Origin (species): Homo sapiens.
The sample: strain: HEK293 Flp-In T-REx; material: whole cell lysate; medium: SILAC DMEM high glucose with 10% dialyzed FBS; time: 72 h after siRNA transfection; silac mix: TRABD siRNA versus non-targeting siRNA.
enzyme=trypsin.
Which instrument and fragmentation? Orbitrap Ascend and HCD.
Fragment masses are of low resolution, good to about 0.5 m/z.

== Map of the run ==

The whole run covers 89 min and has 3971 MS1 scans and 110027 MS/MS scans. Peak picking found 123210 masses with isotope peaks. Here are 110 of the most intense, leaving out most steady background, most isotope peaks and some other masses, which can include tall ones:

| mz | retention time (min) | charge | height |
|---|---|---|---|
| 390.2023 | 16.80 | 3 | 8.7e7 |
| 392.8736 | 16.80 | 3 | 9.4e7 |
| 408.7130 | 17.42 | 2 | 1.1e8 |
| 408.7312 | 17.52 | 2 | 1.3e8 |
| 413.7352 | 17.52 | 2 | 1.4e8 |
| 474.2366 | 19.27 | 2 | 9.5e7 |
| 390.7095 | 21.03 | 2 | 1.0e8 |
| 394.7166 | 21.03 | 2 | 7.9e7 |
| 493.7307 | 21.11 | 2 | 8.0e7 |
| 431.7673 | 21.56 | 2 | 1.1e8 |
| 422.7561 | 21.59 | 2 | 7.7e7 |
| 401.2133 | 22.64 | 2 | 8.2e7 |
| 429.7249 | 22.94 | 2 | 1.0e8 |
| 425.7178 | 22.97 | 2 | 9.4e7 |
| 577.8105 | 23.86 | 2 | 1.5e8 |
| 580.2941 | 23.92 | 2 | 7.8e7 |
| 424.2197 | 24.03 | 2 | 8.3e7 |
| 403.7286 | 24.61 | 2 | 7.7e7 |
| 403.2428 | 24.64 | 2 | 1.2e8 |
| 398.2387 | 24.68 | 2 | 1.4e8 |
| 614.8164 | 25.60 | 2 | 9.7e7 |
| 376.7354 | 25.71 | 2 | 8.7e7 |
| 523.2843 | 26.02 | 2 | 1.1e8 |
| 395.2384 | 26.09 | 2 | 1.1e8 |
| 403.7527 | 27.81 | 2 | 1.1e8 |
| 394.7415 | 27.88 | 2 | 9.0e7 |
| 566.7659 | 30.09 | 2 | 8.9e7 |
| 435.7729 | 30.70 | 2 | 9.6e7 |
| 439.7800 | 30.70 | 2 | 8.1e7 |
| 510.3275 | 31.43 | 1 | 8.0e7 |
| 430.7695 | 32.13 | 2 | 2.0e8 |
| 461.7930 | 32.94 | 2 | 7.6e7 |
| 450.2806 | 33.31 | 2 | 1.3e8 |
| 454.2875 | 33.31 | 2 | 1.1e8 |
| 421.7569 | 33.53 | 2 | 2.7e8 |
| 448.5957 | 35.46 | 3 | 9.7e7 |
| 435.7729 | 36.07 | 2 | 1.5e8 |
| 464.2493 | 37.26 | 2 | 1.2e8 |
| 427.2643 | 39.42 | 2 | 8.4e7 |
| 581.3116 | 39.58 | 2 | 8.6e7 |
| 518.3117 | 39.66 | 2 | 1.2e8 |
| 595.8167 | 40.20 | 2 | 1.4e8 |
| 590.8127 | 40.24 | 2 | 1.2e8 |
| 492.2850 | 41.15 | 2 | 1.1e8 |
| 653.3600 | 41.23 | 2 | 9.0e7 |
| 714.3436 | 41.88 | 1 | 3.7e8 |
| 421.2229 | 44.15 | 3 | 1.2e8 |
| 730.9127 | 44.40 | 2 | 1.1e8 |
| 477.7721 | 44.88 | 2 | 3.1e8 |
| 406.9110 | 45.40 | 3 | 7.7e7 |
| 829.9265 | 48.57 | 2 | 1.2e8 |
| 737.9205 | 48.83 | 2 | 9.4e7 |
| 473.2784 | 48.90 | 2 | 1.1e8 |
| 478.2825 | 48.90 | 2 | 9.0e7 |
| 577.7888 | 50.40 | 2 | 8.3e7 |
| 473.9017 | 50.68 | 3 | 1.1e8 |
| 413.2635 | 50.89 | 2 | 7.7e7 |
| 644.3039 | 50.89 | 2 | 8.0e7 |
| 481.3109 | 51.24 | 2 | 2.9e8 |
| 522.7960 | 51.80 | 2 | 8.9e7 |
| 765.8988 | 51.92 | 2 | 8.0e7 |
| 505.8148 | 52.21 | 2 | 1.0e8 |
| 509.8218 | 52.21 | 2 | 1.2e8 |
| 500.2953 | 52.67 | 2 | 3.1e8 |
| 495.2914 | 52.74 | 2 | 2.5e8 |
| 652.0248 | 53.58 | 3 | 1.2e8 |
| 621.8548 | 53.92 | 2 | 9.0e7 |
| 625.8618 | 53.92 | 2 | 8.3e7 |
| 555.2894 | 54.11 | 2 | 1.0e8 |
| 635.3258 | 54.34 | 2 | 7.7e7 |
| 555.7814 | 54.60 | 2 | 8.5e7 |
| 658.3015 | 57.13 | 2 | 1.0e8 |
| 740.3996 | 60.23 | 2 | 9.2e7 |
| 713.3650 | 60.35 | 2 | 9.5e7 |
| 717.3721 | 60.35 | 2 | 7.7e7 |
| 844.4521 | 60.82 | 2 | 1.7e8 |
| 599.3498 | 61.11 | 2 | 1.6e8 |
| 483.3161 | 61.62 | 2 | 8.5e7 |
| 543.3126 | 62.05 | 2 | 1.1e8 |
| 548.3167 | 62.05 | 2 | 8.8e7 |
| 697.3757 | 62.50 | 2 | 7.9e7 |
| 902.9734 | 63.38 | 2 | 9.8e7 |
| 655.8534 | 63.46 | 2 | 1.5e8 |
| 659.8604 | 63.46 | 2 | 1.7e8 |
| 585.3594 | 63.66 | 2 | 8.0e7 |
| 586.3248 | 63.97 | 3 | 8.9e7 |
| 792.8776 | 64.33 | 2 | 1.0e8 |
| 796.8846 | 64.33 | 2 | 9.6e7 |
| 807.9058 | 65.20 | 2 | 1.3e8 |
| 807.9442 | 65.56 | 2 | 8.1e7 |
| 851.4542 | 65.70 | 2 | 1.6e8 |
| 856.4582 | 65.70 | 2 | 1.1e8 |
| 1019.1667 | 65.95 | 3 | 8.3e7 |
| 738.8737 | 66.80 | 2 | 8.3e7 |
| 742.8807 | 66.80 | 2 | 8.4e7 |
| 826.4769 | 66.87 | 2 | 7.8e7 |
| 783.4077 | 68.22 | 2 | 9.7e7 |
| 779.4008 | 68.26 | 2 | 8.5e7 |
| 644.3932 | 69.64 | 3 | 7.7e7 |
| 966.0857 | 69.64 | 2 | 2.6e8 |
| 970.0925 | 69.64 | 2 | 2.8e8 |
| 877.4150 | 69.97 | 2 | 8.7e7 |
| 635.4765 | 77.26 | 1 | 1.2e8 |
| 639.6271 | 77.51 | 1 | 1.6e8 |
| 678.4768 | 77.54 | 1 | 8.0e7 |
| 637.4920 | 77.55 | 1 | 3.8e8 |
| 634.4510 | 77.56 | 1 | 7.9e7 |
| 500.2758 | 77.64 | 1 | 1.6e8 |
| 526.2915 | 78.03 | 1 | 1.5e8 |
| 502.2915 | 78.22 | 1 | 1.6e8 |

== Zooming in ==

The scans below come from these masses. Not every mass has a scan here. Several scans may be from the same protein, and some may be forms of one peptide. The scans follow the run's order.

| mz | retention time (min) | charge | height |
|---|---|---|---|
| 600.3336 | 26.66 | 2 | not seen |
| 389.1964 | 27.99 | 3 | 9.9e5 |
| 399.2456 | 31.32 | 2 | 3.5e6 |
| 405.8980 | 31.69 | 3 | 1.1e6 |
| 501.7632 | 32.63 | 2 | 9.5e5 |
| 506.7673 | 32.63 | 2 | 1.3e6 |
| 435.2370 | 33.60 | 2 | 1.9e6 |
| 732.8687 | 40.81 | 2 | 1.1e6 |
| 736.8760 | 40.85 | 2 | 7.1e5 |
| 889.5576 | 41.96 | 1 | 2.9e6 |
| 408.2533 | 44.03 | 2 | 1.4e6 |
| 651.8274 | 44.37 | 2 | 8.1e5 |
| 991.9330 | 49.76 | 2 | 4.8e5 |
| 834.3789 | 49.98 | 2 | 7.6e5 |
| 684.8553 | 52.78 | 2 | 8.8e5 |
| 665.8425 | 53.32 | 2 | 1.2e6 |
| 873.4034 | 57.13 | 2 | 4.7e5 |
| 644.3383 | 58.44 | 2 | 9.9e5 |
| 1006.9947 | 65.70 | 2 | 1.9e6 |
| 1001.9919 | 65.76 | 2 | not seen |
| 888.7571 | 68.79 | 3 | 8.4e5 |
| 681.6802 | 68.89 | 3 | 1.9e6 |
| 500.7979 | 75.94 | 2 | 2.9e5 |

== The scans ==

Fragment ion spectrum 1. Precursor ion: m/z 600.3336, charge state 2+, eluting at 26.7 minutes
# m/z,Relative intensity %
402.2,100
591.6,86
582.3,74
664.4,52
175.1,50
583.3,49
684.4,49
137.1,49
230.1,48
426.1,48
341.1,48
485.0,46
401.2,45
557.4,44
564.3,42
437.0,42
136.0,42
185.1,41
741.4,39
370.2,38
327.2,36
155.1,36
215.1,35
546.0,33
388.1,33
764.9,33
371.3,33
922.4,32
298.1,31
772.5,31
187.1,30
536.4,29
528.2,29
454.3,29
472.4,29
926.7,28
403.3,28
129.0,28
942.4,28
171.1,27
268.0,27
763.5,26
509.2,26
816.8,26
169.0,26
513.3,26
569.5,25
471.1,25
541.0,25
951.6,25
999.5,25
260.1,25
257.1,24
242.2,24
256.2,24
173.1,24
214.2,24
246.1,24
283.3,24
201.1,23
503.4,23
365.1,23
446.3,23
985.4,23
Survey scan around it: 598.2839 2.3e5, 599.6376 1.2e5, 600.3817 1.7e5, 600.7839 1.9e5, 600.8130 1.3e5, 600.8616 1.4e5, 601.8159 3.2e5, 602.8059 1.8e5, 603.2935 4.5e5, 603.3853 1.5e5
Candidate: DVLAHQVPNAK(+8.01)
How sure: 0.75
From: Ribosome biogenesis protein NOP53 (NOP53, Q9NZM5), if the peptide is right
What each peak is:
mz,ion
137.1,y1-H2O
155.1,y1
187.1,a2
215.1,b2
401.2,y7 2+
536.4,y5 or b5
591.6,precursor-H2O 2+
664.4,y6
763.5,b7

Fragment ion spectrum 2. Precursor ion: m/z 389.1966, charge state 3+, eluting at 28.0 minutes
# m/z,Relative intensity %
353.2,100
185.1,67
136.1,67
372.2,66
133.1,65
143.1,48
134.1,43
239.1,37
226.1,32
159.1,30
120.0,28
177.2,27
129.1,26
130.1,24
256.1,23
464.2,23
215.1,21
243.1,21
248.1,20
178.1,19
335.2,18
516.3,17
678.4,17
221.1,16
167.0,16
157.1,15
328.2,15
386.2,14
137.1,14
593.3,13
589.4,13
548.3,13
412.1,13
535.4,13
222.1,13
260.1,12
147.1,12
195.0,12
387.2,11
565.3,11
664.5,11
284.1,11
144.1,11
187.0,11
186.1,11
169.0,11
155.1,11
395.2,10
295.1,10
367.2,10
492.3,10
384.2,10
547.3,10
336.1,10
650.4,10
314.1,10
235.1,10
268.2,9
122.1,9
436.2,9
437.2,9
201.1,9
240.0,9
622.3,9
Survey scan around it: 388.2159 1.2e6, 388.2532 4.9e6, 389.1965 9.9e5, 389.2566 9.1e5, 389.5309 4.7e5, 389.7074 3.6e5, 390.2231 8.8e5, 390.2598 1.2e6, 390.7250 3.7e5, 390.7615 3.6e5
Candidate: THPQWYPAR(+10.01)
How sure: 0.99
From: Very-long-chain enoyl-CoA reductase (TECR, Q9NZ01)
What each peak is:
mz,ion
136.1,immonium Y
159.1,immonium W
185.1,y1
221.1,b2-H2O
239.1,b2
256.1,y2
353.2,y3
464.2,b4 or y7 2+
516.3,y4
650.4,b5

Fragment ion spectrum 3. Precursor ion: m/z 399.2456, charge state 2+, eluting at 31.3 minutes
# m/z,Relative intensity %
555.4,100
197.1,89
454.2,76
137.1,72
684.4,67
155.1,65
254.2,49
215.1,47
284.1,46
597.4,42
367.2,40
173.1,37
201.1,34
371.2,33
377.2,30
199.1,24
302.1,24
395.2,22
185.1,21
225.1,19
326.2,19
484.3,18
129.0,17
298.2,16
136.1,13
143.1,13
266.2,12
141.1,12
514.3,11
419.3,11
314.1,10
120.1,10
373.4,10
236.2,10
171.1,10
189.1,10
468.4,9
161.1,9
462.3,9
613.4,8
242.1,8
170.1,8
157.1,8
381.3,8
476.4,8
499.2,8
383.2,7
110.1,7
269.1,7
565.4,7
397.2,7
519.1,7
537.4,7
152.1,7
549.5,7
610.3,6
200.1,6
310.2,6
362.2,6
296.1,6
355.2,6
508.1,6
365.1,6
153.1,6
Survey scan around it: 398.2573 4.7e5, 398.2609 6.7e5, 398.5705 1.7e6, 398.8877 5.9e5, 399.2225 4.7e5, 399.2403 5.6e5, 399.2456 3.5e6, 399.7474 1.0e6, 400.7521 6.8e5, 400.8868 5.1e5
Candidate: ISLISEK(+8.01)
How sure: 0.95
From: Isoform 4 of Inhibitor of nuclear factor kappa-B kinase-interacting protein (IKBIP, Q70UQ0-4) (or a close relative)
What each peak is:
mz,ion
137.1,y1-H2O
155.1,y1
173.1,a2
201.1,b2
284.1,y2
296.1,b3-H2O
314.1,b3
371.2,y3
484.3,y4
514.3,b5
597.4,y5
684.4,y6

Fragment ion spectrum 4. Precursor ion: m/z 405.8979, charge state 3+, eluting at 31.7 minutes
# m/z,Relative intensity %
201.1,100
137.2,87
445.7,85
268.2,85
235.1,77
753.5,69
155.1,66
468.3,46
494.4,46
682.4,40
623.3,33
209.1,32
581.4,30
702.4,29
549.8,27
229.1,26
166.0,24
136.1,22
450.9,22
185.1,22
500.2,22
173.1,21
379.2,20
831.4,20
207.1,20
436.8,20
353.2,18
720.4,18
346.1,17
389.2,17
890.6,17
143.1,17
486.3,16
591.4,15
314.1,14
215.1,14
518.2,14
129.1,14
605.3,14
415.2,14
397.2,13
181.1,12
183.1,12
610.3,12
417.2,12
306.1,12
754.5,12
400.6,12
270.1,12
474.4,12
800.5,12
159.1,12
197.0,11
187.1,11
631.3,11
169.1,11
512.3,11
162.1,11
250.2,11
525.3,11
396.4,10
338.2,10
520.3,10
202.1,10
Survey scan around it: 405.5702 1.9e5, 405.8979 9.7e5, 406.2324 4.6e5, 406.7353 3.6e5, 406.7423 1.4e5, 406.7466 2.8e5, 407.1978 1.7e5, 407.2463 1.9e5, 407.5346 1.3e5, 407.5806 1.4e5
Candidate: VEPHATIAEIK(+8.01)
How sure: 0.99
From: Very-long-chain enoyl-CoA reductase (TECR, Q9NZ01)
What each peak is:
mz,ion
137.2,y1-H2O
155.1,y1
201.1,a2
229.1,b2
250.2,y2-H2O
268.2,y2
379.2,y3-H2O
397.2,y3
445.7,y8 2+
468.3,y4
494.4,y9 2+
581.4,y5
682.4,y6
753.5,y7
754.5,y7 M+1
890.6,y8

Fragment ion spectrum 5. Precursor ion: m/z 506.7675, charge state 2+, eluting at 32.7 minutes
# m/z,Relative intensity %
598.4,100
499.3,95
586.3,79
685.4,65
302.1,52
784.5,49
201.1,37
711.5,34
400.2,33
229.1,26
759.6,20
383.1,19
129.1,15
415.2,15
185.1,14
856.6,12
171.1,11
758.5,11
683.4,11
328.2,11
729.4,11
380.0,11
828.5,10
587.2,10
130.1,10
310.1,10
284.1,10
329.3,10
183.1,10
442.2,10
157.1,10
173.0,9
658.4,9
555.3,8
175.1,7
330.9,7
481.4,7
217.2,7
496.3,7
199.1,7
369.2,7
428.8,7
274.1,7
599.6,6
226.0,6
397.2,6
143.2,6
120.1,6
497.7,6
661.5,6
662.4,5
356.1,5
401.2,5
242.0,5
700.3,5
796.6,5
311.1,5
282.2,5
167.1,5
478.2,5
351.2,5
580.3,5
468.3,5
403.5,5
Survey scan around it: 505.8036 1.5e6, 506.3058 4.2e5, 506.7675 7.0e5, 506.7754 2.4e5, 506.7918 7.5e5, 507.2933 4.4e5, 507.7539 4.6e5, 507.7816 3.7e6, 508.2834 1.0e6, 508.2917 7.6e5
Candidate: DGEIVGLSGR(+10.01)
How sure: 0.99
From: Tripeptidyl-peptidase 2 (TPP2, P29144)
What each peak is:
mz,ion
167.1,y1-H2O
173.0,b2
185.1,y1
274.1,a3
284.1,b3-H2O
302.1,b3
397.2,b4-H2O
415.2,b4
442.2,y4
481.4,y5-H2O
496.3,b5-H2O
499.3,y5
580.3,y6-H2O
598.4,y6
711.5,y7
828.5,b9

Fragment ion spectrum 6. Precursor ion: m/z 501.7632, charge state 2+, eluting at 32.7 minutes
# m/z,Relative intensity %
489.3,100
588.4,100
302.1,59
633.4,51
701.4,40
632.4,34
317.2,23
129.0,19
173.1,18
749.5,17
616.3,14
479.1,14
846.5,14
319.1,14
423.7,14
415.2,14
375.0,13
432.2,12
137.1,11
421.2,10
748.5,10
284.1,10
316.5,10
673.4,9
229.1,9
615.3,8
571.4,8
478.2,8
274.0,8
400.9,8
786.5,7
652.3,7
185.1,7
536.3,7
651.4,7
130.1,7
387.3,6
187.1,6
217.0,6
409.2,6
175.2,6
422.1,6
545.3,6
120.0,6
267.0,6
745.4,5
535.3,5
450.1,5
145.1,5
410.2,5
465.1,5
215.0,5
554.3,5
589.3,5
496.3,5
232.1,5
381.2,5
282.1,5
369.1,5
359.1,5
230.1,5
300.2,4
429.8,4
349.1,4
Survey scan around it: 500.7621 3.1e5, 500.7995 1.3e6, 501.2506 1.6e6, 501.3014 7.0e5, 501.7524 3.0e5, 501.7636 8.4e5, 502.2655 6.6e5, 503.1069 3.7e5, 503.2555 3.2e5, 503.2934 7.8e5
Against scan 5, this peptide measures about 10.01 Da lighter. Shared peaks include scan 5's b2, b3 and b4. Shifted by that mass: scan 5's y1 to 175.2, y4 to 432.2, y5 to 489.3, y6 to 588.4, y7 to 701.4.
Candidate: DGEIVGLSGR
How sure: 0.99
From: Tripeptidyl-peptidase 2 (TPP2, P29144)
What each peak is:
mz,ion
145.1,a2
173.1,b2
175.2,y1
215.0,y2-NH3
232.1,y2
274.0,a3
284.1,b3-H2O
302.1,b3
319.1,y3
387.3,a4
415.2,b4
432.2,y4
489.3,y5
496.3,b5-H2O
571.4,b6 or y6-NH3
588.4,y6
589.3,y6 M+1
701.4,y7

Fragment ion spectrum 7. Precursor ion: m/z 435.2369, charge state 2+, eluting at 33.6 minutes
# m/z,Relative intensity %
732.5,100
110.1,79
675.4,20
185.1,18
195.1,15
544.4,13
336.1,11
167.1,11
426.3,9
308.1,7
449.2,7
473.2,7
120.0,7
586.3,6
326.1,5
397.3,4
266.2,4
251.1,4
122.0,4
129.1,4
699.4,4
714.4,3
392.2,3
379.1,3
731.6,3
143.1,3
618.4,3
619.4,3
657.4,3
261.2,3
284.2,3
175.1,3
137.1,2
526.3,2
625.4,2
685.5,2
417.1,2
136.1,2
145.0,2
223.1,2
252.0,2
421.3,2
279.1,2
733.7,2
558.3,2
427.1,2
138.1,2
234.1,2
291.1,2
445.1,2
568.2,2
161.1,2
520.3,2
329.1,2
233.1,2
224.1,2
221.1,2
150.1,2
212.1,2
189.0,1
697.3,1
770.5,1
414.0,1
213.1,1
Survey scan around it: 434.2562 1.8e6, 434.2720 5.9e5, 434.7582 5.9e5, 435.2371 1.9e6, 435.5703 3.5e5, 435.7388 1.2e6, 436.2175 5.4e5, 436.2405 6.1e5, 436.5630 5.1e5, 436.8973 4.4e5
Candidate: HGMFLVR(+10.01)
How sure: 0.99
From: Crk-like protein (CRKL, P46109)
What each peak is:
mz,ion
120.0,immonium F
167.1,a2 or y1-H2O
185.1,y1
195.1,b2
266.2,y2-H2O
284.2,y2
308.1,b3-H2O
326.1,b3
397.3,y3
426.3,precursor-H2O 2+
473.2,b4
526.3,y4-H2O
544.4,y4
586.3,b5
675.4,y5
685.5,b6
714.4,y6-H2O
732.5,y6

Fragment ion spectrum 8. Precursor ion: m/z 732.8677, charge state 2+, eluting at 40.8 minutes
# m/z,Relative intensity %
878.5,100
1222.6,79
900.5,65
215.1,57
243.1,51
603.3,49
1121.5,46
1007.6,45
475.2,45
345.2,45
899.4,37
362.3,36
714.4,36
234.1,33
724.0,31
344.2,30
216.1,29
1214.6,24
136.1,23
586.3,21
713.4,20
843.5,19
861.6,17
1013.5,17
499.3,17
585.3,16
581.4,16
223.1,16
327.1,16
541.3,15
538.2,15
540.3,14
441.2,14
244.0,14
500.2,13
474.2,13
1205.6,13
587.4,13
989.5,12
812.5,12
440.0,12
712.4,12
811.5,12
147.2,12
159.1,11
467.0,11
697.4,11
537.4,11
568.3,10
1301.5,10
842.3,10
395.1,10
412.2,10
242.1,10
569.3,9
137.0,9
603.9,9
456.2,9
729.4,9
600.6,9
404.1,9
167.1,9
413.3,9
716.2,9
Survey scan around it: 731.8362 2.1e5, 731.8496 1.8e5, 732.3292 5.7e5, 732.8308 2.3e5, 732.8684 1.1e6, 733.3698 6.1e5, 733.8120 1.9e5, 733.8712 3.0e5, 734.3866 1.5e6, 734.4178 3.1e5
Candidate: LETNEFQQLQSK
How sure: 0.99
From: Isoform 4 of Inhibitor of nuclear factor kappa-B kinase-interacting protein (IKBIP, Q70UQ0-4) (or a close relative)
What each peak is:
mz,ion
147.2,y1
215.1,a2
234.1,y2
243.1,b2
344.2,b3
345.2,y3-NH3
362.3,y3
441.2,b4-NH3
475.2,y4
585.3,y5-H2O
586.3,y5-NH3
603.3,y5
713.4,y6-H2O
714.4,y6-NH3
724.0,precursor-H2O 2+
878.5,y7
1007.6,y8
1121.5,y9
1205.6,y10-NH3
1214.6,b10-NH3
1222.6,y10
1301.5,b11-NH3

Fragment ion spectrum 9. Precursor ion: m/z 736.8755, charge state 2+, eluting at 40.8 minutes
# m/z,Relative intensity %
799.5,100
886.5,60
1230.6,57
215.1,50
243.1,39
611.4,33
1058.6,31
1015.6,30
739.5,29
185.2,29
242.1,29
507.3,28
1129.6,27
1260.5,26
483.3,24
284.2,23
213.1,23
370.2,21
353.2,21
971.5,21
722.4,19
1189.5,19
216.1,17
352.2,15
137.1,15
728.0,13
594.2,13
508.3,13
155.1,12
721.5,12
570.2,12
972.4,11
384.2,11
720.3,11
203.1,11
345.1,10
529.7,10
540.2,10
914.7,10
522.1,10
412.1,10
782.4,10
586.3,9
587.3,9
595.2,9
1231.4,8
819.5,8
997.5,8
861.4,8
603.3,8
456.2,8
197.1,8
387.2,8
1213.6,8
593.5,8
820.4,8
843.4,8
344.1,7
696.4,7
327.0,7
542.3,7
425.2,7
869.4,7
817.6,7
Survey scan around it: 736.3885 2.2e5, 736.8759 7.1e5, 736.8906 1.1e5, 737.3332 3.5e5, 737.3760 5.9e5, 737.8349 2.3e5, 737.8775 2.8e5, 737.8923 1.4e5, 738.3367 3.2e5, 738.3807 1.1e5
Against scan 8, this peptide measures about 8.02 Da heavier. Recurring here: scan 8's b2 and b3. Moved by the same mass: that scan's y1 to 155.1, y2 to 242.1, y3 to 370.2, y4 to 483.3, y5 to 611.4.
Candidate: LETNEFQQLQSK(+8.01)
How sure: 0.99
From: Isoform 4 of Inhibitor of nuclear factor kappa-B kinase-interacting protein (IKBIP, Q70UQ0-4) (or a close relative)
What each peak is:
mz,ion
137.1,y1-H2O
155.1,y1
215.1,a2
242.1,y2
243.1,b2
344.1,b3
352.2,y3-H2O
353.2,y3-NH3
370.2,y3
483.3,y4
570.2,b5-NH3
587.3,b5
593.5,y5-H2O
611.4,y5
722.4,y6-NH3
728.0,precursor-H2O 2+
739.5,y6
869.4,y7-NH3
886.5,y7
997.5,y8-H2O
1015.6,y8
1129.6,y9
1230.6,y10
1231.4,y10 M+1

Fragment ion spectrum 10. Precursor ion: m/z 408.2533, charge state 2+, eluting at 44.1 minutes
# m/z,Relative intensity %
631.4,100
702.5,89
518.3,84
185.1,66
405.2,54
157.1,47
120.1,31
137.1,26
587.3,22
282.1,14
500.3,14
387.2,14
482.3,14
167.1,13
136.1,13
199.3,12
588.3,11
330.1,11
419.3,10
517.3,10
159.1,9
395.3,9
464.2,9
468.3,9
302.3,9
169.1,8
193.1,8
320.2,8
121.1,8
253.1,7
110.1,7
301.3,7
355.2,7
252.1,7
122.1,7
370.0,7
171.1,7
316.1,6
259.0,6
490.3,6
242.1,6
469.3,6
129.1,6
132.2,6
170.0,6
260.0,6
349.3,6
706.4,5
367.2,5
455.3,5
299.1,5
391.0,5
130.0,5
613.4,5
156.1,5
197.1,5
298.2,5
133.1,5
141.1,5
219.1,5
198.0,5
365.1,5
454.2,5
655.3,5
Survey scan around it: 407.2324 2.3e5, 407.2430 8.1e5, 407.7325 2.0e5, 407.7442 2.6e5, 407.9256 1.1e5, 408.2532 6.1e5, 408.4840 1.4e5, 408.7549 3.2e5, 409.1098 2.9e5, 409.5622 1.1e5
Candidate: IAILGYR(+10.01)
How sure: 0.99
From: GTP-binding protein Rheb (RHEB, Q15382)
What each peak is:
mz,ion
136.1,immonium Y
157.1,a2
167.1,b2-H2O or y1-H2O
185.1,y1 or b2
298.2,b3
387.2,y3-H2O
405.2,y3
468.3,b5
500.3,y4-H2O
518.3,y4
631.4,y5
702.5,y6

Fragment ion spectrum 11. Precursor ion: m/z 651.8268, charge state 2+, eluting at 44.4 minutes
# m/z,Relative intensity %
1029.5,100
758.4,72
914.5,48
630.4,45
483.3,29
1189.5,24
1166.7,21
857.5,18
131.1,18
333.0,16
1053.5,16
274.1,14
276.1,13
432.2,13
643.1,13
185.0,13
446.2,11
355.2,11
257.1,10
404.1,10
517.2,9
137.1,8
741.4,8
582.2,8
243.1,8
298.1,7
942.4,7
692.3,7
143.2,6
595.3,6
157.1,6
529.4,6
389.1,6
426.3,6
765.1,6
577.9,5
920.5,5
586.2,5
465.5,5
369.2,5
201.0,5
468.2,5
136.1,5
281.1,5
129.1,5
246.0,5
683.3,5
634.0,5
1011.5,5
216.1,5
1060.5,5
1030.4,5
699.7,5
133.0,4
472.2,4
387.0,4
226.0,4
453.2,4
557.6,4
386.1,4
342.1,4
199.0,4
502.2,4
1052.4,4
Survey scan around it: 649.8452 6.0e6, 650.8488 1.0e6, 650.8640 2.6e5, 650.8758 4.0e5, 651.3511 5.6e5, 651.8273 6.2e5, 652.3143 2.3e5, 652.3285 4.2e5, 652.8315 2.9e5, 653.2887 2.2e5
Candidate: IC(+57.02)DGVQFGAGIR(+10.01)
How sure: 0.99
From: Sorting and assembly machinery component 50 homolog (SAMM50, Q9Y512)
What each peak is:
mz,ion
185.0,y1
257.1,b2-NH3
274.1,b2
281.1,y2-NH3
298.1,y2
355.2,y3
389.1,b3
426.3,y4
446.2,b4
483.3,y5
517.2,a5
595.3,y11 2+
630.4,y6
643.1,precursor-H2O 2+
741.4,y7-NH3
758.4,y7
857.5,y8
914.5,y9
920.5,a9
1011.5,y10-H2O
1029.5,y10
1030.4,y10 M+1
1189.5,y11

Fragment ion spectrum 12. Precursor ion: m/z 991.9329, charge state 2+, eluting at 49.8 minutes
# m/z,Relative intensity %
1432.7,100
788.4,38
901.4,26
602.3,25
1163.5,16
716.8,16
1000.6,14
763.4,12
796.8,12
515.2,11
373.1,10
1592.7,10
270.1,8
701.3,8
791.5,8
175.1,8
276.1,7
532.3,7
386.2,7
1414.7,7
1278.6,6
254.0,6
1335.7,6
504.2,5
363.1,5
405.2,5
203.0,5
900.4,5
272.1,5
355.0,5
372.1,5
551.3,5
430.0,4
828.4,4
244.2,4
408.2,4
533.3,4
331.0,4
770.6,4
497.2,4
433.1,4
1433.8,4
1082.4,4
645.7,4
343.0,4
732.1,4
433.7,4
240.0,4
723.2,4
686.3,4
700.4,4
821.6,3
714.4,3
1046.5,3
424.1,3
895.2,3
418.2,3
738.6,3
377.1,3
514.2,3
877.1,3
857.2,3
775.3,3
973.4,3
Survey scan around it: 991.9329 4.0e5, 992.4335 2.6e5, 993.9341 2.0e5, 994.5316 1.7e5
Candidate: DSSTC(+57.02)PGDYVLSVSENSR(+10.01)
How sure: 0.99
From: Crk-like protein (CRKL, P46109)
What each peak is:
mz,ion
175.1,a2
203.0,b2
363.1,a4
373.1,b4-H2O
386.2,y3
497.2,y4-H2O
515.2,y4
551.3,b5
602.3,y5
701.3,y6
716.8,y13 2+
788.4,y7
796.8,y14 2+
901.4,y8
1000.6,y9
1082.4,b10
1163.5,y10
1278.6,y11
1335.7,y12
1414.7,y13-H2O
1432.7,y13
1433.8,y13 M+1
1592.7,y14

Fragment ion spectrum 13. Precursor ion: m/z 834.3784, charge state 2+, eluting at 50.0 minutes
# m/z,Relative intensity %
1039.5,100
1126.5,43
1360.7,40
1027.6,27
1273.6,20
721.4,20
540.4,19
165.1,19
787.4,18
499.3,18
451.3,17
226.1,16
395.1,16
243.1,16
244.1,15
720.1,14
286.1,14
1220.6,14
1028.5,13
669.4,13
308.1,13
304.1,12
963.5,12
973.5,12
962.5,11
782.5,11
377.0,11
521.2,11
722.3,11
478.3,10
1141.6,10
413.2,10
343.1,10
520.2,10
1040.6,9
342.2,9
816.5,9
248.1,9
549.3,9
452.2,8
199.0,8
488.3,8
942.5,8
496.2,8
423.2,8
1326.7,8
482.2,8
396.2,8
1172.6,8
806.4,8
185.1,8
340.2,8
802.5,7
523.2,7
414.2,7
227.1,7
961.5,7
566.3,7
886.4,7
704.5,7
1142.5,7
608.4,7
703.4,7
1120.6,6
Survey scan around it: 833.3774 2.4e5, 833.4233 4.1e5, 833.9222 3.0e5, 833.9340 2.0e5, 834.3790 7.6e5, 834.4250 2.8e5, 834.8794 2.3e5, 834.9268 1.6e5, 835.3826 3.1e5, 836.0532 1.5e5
Candidate: FC(+57.02)SFSPC(+57.02)IEQVQR(+10.01)
How sure: 0.99
From: tRNA (adenine(58)-N(1))-methyltransferase catalytic subunit TRMT61A (TRMT61A, Q96FX7)
What each peak is:
mz,ion
185.1,y1
308.1,b2
377.0,b3-H2O
395.1,b3
520.2,y8 2+
523.2,y4-NH3
540.4,y4
669.4,y5
782.5,y6
886.4,b7
942.5,y7
1039.5,y8
1040.6,y8 M+1
1126.5,y9
1273.6,y10
1360.7,y11

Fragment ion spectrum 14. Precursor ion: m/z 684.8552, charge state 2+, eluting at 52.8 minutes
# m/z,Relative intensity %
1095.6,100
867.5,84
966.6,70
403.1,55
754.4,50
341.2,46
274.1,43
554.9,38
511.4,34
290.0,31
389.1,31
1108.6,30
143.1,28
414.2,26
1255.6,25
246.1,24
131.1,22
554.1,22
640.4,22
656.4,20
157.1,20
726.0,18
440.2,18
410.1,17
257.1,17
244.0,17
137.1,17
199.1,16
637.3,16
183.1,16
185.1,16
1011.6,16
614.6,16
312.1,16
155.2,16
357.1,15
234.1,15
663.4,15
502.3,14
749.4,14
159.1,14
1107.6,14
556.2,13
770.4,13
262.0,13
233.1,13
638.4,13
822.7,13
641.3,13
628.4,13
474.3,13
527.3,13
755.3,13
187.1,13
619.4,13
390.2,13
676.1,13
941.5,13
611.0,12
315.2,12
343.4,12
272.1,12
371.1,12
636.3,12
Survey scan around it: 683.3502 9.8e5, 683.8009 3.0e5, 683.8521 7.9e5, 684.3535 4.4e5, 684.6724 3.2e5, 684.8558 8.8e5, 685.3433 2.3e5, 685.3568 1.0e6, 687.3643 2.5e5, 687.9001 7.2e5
Candidate: IC(+57.02)EVINEAVWK(+8.01)
How sure: 0.99
From: Tripeptidyl-peptidase 2 (TPP2, P29144)
What each peak is:
mz,ion
137.1,y1-H2O
155.2,y1
159.1,immonium W
246.1,a2
274.1,b2
341.2,y2
403.1,b3
440.2,y3
474.3,a4
502.3,b4
511.4,y4
628.4,y10 2+
640.4,y5
676.1,precursor-H2O 2+
754.4,y6
755.3,y6 M+1
867.5,y7
966.6,y8
1011.6,b9-NH3
1095.6,y9
1255.6,y10

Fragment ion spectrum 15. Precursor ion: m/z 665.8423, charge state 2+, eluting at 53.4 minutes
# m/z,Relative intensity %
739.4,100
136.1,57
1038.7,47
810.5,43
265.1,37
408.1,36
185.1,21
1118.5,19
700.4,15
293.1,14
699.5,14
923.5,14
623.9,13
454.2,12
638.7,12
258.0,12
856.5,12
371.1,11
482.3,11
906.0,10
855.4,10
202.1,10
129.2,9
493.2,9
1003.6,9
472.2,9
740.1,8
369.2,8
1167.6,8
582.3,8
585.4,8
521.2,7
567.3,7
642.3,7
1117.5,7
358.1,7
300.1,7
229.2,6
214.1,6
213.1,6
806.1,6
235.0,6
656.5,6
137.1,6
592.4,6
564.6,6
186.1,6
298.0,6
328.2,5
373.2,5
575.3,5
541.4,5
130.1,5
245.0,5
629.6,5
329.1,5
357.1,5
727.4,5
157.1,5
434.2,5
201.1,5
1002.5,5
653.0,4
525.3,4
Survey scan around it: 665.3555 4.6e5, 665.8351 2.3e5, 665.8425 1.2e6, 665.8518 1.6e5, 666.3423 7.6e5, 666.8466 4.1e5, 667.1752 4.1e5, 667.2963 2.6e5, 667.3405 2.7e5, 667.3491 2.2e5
Candidate: YEDLAPC(+57.02)ITLK(+8.01)
How sure: 0.99
From: Tripeptidyl-peptidase 2 (TPP2, P29144)
What each peak is:
mz,ion
265.1,a2
293.1,b2
369.2,y3
408.1,b3
482.3,y4
493.2,a4
521.2,b4
592.4,b5
739.4,y6
810.5,y7
923.5,y8
1038.7,y9
1167.6,y10

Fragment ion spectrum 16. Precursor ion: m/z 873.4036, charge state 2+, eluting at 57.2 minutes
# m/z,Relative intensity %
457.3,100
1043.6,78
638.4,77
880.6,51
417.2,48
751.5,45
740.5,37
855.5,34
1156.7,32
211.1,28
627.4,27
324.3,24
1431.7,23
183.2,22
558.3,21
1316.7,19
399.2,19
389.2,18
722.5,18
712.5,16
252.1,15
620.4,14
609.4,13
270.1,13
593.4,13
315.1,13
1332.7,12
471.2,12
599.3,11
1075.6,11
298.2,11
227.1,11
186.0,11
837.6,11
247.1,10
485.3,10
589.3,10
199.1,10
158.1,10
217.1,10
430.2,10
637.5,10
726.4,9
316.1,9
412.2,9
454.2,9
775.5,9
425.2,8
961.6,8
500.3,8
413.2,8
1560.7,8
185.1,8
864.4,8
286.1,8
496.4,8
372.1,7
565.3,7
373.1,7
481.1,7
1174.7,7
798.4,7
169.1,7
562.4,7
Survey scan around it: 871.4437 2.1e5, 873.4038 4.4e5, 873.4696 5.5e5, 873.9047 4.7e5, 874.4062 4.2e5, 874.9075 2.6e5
Candidate: NAEDC(+57.02)LYELPENIR(+10.01)
How sure: 0.99
From: Splicing factor C9orf78 (C9orf78, Q9NZ63)
What each peak is:
mz,ion
158.1,a2
169.1,b2-NH3
185.1,y1
186.0,b2
298.2,b3-NH3 or y2
315.1,b3
412.2,b4-H2O or y3
430.2,b4
562.4,a5
620.4,y5-H2O
638.4,y5
751.5,y6
864.4,precursor-H2O 2+
880.6,y7
1043.6,y8
1156.7,y9
1316.7,y10
1431.7,y11 or b12-NH3
1560.7,y12

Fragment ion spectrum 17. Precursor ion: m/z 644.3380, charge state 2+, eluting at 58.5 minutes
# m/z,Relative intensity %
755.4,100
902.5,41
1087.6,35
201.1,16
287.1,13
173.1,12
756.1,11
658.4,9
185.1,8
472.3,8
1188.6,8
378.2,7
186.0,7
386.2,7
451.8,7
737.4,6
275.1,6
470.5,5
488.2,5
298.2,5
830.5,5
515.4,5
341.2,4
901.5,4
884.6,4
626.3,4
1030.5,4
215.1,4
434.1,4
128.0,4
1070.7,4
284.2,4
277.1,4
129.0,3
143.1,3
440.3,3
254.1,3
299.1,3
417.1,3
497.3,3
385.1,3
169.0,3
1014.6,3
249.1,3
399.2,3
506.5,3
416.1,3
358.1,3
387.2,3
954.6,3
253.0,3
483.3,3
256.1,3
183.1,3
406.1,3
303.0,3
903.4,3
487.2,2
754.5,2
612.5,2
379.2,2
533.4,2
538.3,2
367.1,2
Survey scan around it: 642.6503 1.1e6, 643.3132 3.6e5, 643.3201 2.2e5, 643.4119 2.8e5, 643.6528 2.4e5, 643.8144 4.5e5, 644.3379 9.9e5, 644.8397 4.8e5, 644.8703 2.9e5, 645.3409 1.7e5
Candidate: VTGQFPWSSLR(+10.01)
How sure: 0.99
From: Sorting and assembly machinery component 50 homolog (SAMM50, Q9Y512)
What each peak is:
mz,ion
173.1,a2
183.1,b2-H2O
185.1,y1
201.1,b2
298.2,y2
358.1,a4
378.2,y6 2+
385.1,y3
386.2,b4
451.8,y7 2+
472.3,y4
515.4,b5-H2O
533.4,b5
658.4,y5
737.4,y6-H2O
755.4,y6
902.5,y7
903.4,b8
1030.5,y8
1087.6,y9
1188.6,y10

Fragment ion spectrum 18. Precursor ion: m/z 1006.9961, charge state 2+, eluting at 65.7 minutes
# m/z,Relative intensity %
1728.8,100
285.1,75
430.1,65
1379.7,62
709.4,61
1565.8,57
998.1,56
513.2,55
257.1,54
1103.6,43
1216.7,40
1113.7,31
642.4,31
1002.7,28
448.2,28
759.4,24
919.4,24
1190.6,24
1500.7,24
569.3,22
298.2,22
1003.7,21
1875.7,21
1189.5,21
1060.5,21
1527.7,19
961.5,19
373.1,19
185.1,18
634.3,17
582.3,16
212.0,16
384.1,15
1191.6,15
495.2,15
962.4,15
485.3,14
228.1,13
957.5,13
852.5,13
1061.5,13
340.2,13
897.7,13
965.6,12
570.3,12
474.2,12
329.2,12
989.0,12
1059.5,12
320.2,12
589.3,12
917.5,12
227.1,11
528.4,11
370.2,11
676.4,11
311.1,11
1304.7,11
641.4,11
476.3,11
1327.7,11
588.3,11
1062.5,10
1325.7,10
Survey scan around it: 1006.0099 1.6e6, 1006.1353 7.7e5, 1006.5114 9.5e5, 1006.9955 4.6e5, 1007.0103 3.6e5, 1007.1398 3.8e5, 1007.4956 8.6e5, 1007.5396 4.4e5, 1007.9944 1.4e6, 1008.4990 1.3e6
Candidate: HFYWYLTNEGIQYLR(+10.01)
How sure: 0.99
From: Small ribosomal subunit protein eS10 (RPS10, P46783)
What each peak is:
mz,ion
185.1,y1
257.1,a2
285.1,b2
298.2,y2
430.1,b3-H2O
448.2,b3
589.3,y4
634.3,b4
759.4,y6
998.1,precursor-H2O 2+
1103.6,y9
1216.7,y10
1379.7,y11
1565.8,y12
1728.8,y13

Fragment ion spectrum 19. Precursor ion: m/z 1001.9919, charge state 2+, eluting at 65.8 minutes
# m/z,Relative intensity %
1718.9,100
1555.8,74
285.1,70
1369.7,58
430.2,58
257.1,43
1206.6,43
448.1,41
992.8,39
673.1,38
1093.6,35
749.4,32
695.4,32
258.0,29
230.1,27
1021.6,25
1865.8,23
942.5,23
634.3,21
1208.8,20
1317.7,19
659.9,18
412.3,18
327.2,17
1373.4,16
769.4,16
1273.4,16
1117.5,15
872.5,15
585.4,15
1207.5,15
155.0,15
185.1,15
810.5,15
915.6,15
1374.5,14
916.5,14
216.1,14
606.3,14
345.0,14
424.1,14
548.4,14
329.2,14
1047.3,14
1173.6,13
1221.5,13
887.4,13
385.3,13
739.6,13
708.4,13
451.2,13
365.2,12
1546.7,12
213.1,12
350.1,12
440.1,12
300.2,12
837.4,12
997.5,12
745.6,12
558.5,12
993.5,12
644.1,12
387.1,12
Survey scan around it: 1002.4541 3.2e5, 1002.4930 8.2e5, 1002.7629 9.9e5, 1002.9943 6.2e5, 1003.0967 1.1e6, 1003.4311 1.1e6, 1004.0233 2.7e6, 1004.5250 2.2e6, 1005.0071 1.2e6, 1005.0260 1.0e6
Against scan 18, this peptide measures about 10.01 Da lighter. The peaks in common include scan 18's b2, b3 and b4. Shifted by that mass: scan 18's y6 to 749.4, y9 to 1093.6, y10 to 1206.6, y11 to 1369.7, y12 to 1555.8.
Candidate: HFYWYLTNEGIQYLR
How sure: 0.99
From: Small ribosomal subunit protein eS10 (RPS10, P46783)
What each peak is:
mz,ion
257.1,a2
285.1,b2
430.2,b3-H2O
448.1,b3
451.2,y3
606.3,a4
634.3,b4
749.4,y6
769.4,a5
992.8,precursor-H2O 2+
1093.6,y9
1206.6,y10
1207.5,y10 M+1
1369.7,y11
1555.8,y12
1718.9,y13
1865.8,y14

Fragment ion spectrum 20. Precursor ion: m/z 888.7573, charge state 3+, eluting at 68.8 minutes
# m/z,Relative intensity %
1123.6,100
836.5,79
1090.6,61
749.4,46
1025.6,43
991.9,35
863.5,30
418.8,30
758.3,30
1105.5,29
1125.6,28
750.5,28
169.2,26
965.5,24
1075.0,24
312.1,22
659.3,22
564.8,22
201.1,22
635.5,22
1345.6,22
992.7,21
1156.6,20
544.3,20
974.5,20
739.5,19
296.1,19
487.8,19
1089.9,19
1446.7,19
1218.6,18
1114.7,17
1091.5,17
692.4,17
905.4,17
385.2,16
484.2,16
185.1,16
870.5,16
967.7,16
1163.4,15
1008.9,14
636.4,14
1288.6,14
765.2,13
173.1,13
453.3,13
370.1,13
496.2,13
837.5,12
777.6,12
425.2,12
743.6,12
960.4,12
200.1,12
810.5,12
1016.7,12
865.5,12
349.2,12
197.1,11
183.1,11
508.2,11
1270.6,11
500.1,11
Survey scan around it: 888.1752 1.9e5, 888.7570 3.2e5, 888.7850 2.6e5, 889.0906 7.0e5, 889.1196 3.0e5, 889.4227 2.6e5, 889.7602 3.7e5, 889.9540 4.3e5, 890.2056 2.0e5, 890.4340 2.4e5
Candidate: HGGEDYVFSLLTGYC(+57.02)EPPTGVSLR(+10.01)
How sure: 0.99
From: Cytochrome c1, heme protein, mitochondrial (CYC1, P08574)
What each peak is:
mz,ion
185.1,y1
385.2,y3
418.8,y8 2+
453.3,b8 2+
496.2,b5
659.3,b6
739.5,y7
758.3,b7
836.5,y8
837.5,y8 M+1
905.4,b8
965.5,y9
974.5,b9-H2O
1105.5,b10
1125.6,y10
1218.6,b11
1288.6,y11
1345.6,y12
1446.7,y13

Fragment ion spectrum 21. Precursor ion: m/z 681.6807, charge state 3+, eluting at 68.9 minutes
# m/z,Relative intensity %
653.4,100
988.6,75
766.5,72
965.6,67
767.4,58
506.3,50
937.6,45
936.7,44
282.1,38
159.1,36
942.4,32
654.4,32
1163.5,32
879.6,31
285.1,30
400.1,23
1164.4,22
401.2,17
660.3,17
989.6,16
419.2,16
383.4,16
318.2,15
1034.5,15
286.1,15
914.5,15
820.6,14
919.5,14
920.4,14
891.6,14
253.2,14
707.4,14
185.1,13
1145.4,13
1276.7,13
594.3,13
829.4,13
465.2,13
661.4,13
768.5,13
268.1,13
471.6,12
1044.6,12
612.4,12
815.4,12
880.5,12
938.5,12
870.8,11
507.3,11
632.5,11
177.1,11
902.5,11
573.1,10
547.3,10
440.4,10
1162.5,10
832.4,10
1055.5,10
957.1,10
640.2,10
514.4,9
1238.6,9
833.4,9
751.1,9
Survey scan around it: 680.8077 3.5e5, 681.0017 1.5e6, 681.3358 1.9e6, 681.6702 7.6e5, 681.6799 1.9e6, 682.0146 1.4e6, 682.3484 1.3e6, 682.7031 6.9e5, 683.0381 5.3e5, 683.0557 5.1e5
Candidate: IGDQEFDHLPALLEFYK(+8.01)
How sure: 0.99
From: Crk-like protein (CRKL, P46109)
What each peak is:
mz,ion
268.1,b3-H2O
318.2,y2
465.2,y3
471.6,b8 2+
594.3,y4
612.4,b11 2+
707.4,y5
751.1,y12 2+
815.4,y13 2+
820.6,y6
879.6,y14 2+
891.6,y7
942.4,b8
965.6,y16 2+
988.6,y8
989.6,y8 M+1
1055.5,b9
1238.6,y10

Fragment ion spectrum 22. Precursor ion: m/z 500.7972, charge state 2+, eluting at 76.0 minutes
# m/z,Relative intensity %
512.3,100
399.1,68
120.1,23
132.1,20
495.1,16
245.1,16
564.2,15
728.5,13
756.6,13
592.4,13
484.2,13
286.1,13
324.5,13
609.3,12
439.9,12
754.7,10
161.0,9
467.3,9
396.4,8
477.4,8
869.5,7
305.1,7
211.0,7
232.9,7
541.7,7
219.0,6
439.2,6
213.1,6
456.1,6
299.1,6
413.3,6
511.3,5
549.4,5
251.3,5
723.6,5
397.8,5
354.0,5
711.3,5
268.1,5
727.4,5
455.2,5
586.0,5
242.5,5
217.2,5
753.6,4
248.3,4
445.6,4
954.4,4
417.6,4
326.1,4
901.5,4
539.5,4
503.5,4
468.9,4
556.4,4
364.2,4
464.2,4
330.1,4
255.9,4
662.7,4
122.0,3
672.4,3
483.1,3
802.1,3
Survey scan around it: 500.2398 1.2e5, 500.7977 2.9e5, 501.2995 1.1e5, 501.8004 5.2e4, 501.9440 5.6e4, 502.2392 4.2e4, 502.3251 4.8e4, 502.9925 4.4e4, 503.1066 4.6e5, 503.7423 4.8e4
Candidate: (+57.02)-MPIIPFLL
How sure: 0.70
From: Very-long-chain enoyl-CoA reductase (TECR, Q9NZ01), if the peptide is right
What each peak is:
mz,ion
120.1,immonium F
132.1,y1
161.0,a1
245.1,y2
268.1,b2-H2O
286.1,b2
399.1,b3
512.3,b4
609.3,b5
869.5,b7

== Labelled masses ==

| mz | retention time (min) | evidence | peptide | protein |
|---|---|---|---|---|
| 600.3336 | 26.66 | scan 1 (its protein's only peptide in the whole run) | DVLAHQVPNAK(+8.01) (uncertain) | NOP53, if the peptide is right (rests on one peptide) |
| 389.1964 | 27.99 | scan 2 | THPQWYPAR(+10.01) | TECR |
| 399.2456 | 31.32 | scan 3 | ISLISEK(+8.01) | IKBIP (or a close relative) |
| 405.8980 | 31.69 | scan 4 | VEPHATIAEIK(+8.01) | TECR |
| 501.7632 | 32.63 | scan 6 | DGEIVGLSGR | TPP2 |
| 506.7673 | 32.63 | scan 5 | DGEIVGLSGR(+10.01) | TPP2 |
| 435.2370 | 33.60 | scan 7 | HGMFLVR(+10.01) | CRKL |
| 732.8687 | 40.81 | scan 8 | LETNEFQQLQSK | IKBIP (or a close relative) |
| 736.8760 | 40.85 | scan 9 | LETNEFQQLQSK(+8.01) | IKBIP (or a close relative) |
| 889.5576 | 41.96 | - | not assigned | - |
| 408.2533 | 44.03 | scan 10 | IAILGYR(+10.01) | RHEB |
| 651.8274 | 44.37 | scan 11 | IC(+57.02)DGVQFGAGIR(+10.01) | SAMM50 |
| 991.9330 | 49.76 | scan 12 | DSSTC(+57.02)PGDYVLSVSENSR(+10.01) | CRKL |
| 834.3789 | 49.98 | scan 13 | FC(+57.02)SFSPC(+57.02)IEQVQR(+10.01) | TRMT61A |
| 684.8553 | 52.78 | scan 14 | IC(+57.02)EVINEAVWK(+8.01) | TPP2 |
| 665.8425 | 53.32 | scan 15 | YEDLAPC(+57.02)ITLK(+8.01) | TPP2 |
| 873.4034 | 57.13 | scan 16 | NAEDC(+57.02)LYELPENIR(+10.01) | C9orf78 |
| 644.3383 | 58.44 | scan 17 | VTGQFPWSSLR(+10.01) | SAMM50 |
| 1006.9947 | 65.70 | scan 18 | HFYWYLTNEGIQYLR(+10.01) | RPS10 |
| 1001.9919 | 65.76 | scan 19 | HFYWYLTNEGIQYLR | RPS10 |
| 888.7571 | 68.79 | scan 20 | HGGEDYVFSLLTGYC(+57.02)EPPTGVSLR(+10.01) | CYC1 |
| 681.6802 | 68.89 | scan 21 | IGDQEFDHLPALLEFYK(+8.01) | CRKL |
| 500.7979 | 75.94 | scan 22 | (+57.02)-MPIIPFLL (uncertain) | TECR, if the peptide is right |

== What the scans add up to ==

- Scans 2 and 4: 2 peptides of Very-long-chain enoyl-CoA reductase (TECR, Q9NZ01). These scans cover residues 23-33 and 39-47 of its 308 residues. Scan 22 may belong here too.
- Scans 3, 8 and 9: 2 peptides of Isoform 4 of Inhibitor of nuclear factor kappa-B kinase-interacting protein (IKBIP, Q70UQ0-4). These scans cover residues 81-99 of its 377 residues. Each could also come from a close relative.
- Scans 5, 6, 14 and 15: 3 peptides of Tripeptidyl-peptidase 2 (TPP2, P29144). These scans cover residues 86-95, 341-351 and 781-791 of its 1249 residues.
- Scans 7, 12 and 21: 3 peptides of Crk-like protein (CRKL, P46109). These scans cover residues 33-57 and 73-89 of its 303 residues.
- Scans 11 and 17: 2 peptides of Sorting and assembly machinery component 50 homolog (SAMM50, Q9Y512). These scans cover residues 195-205 and 456-467 of its 469 residues.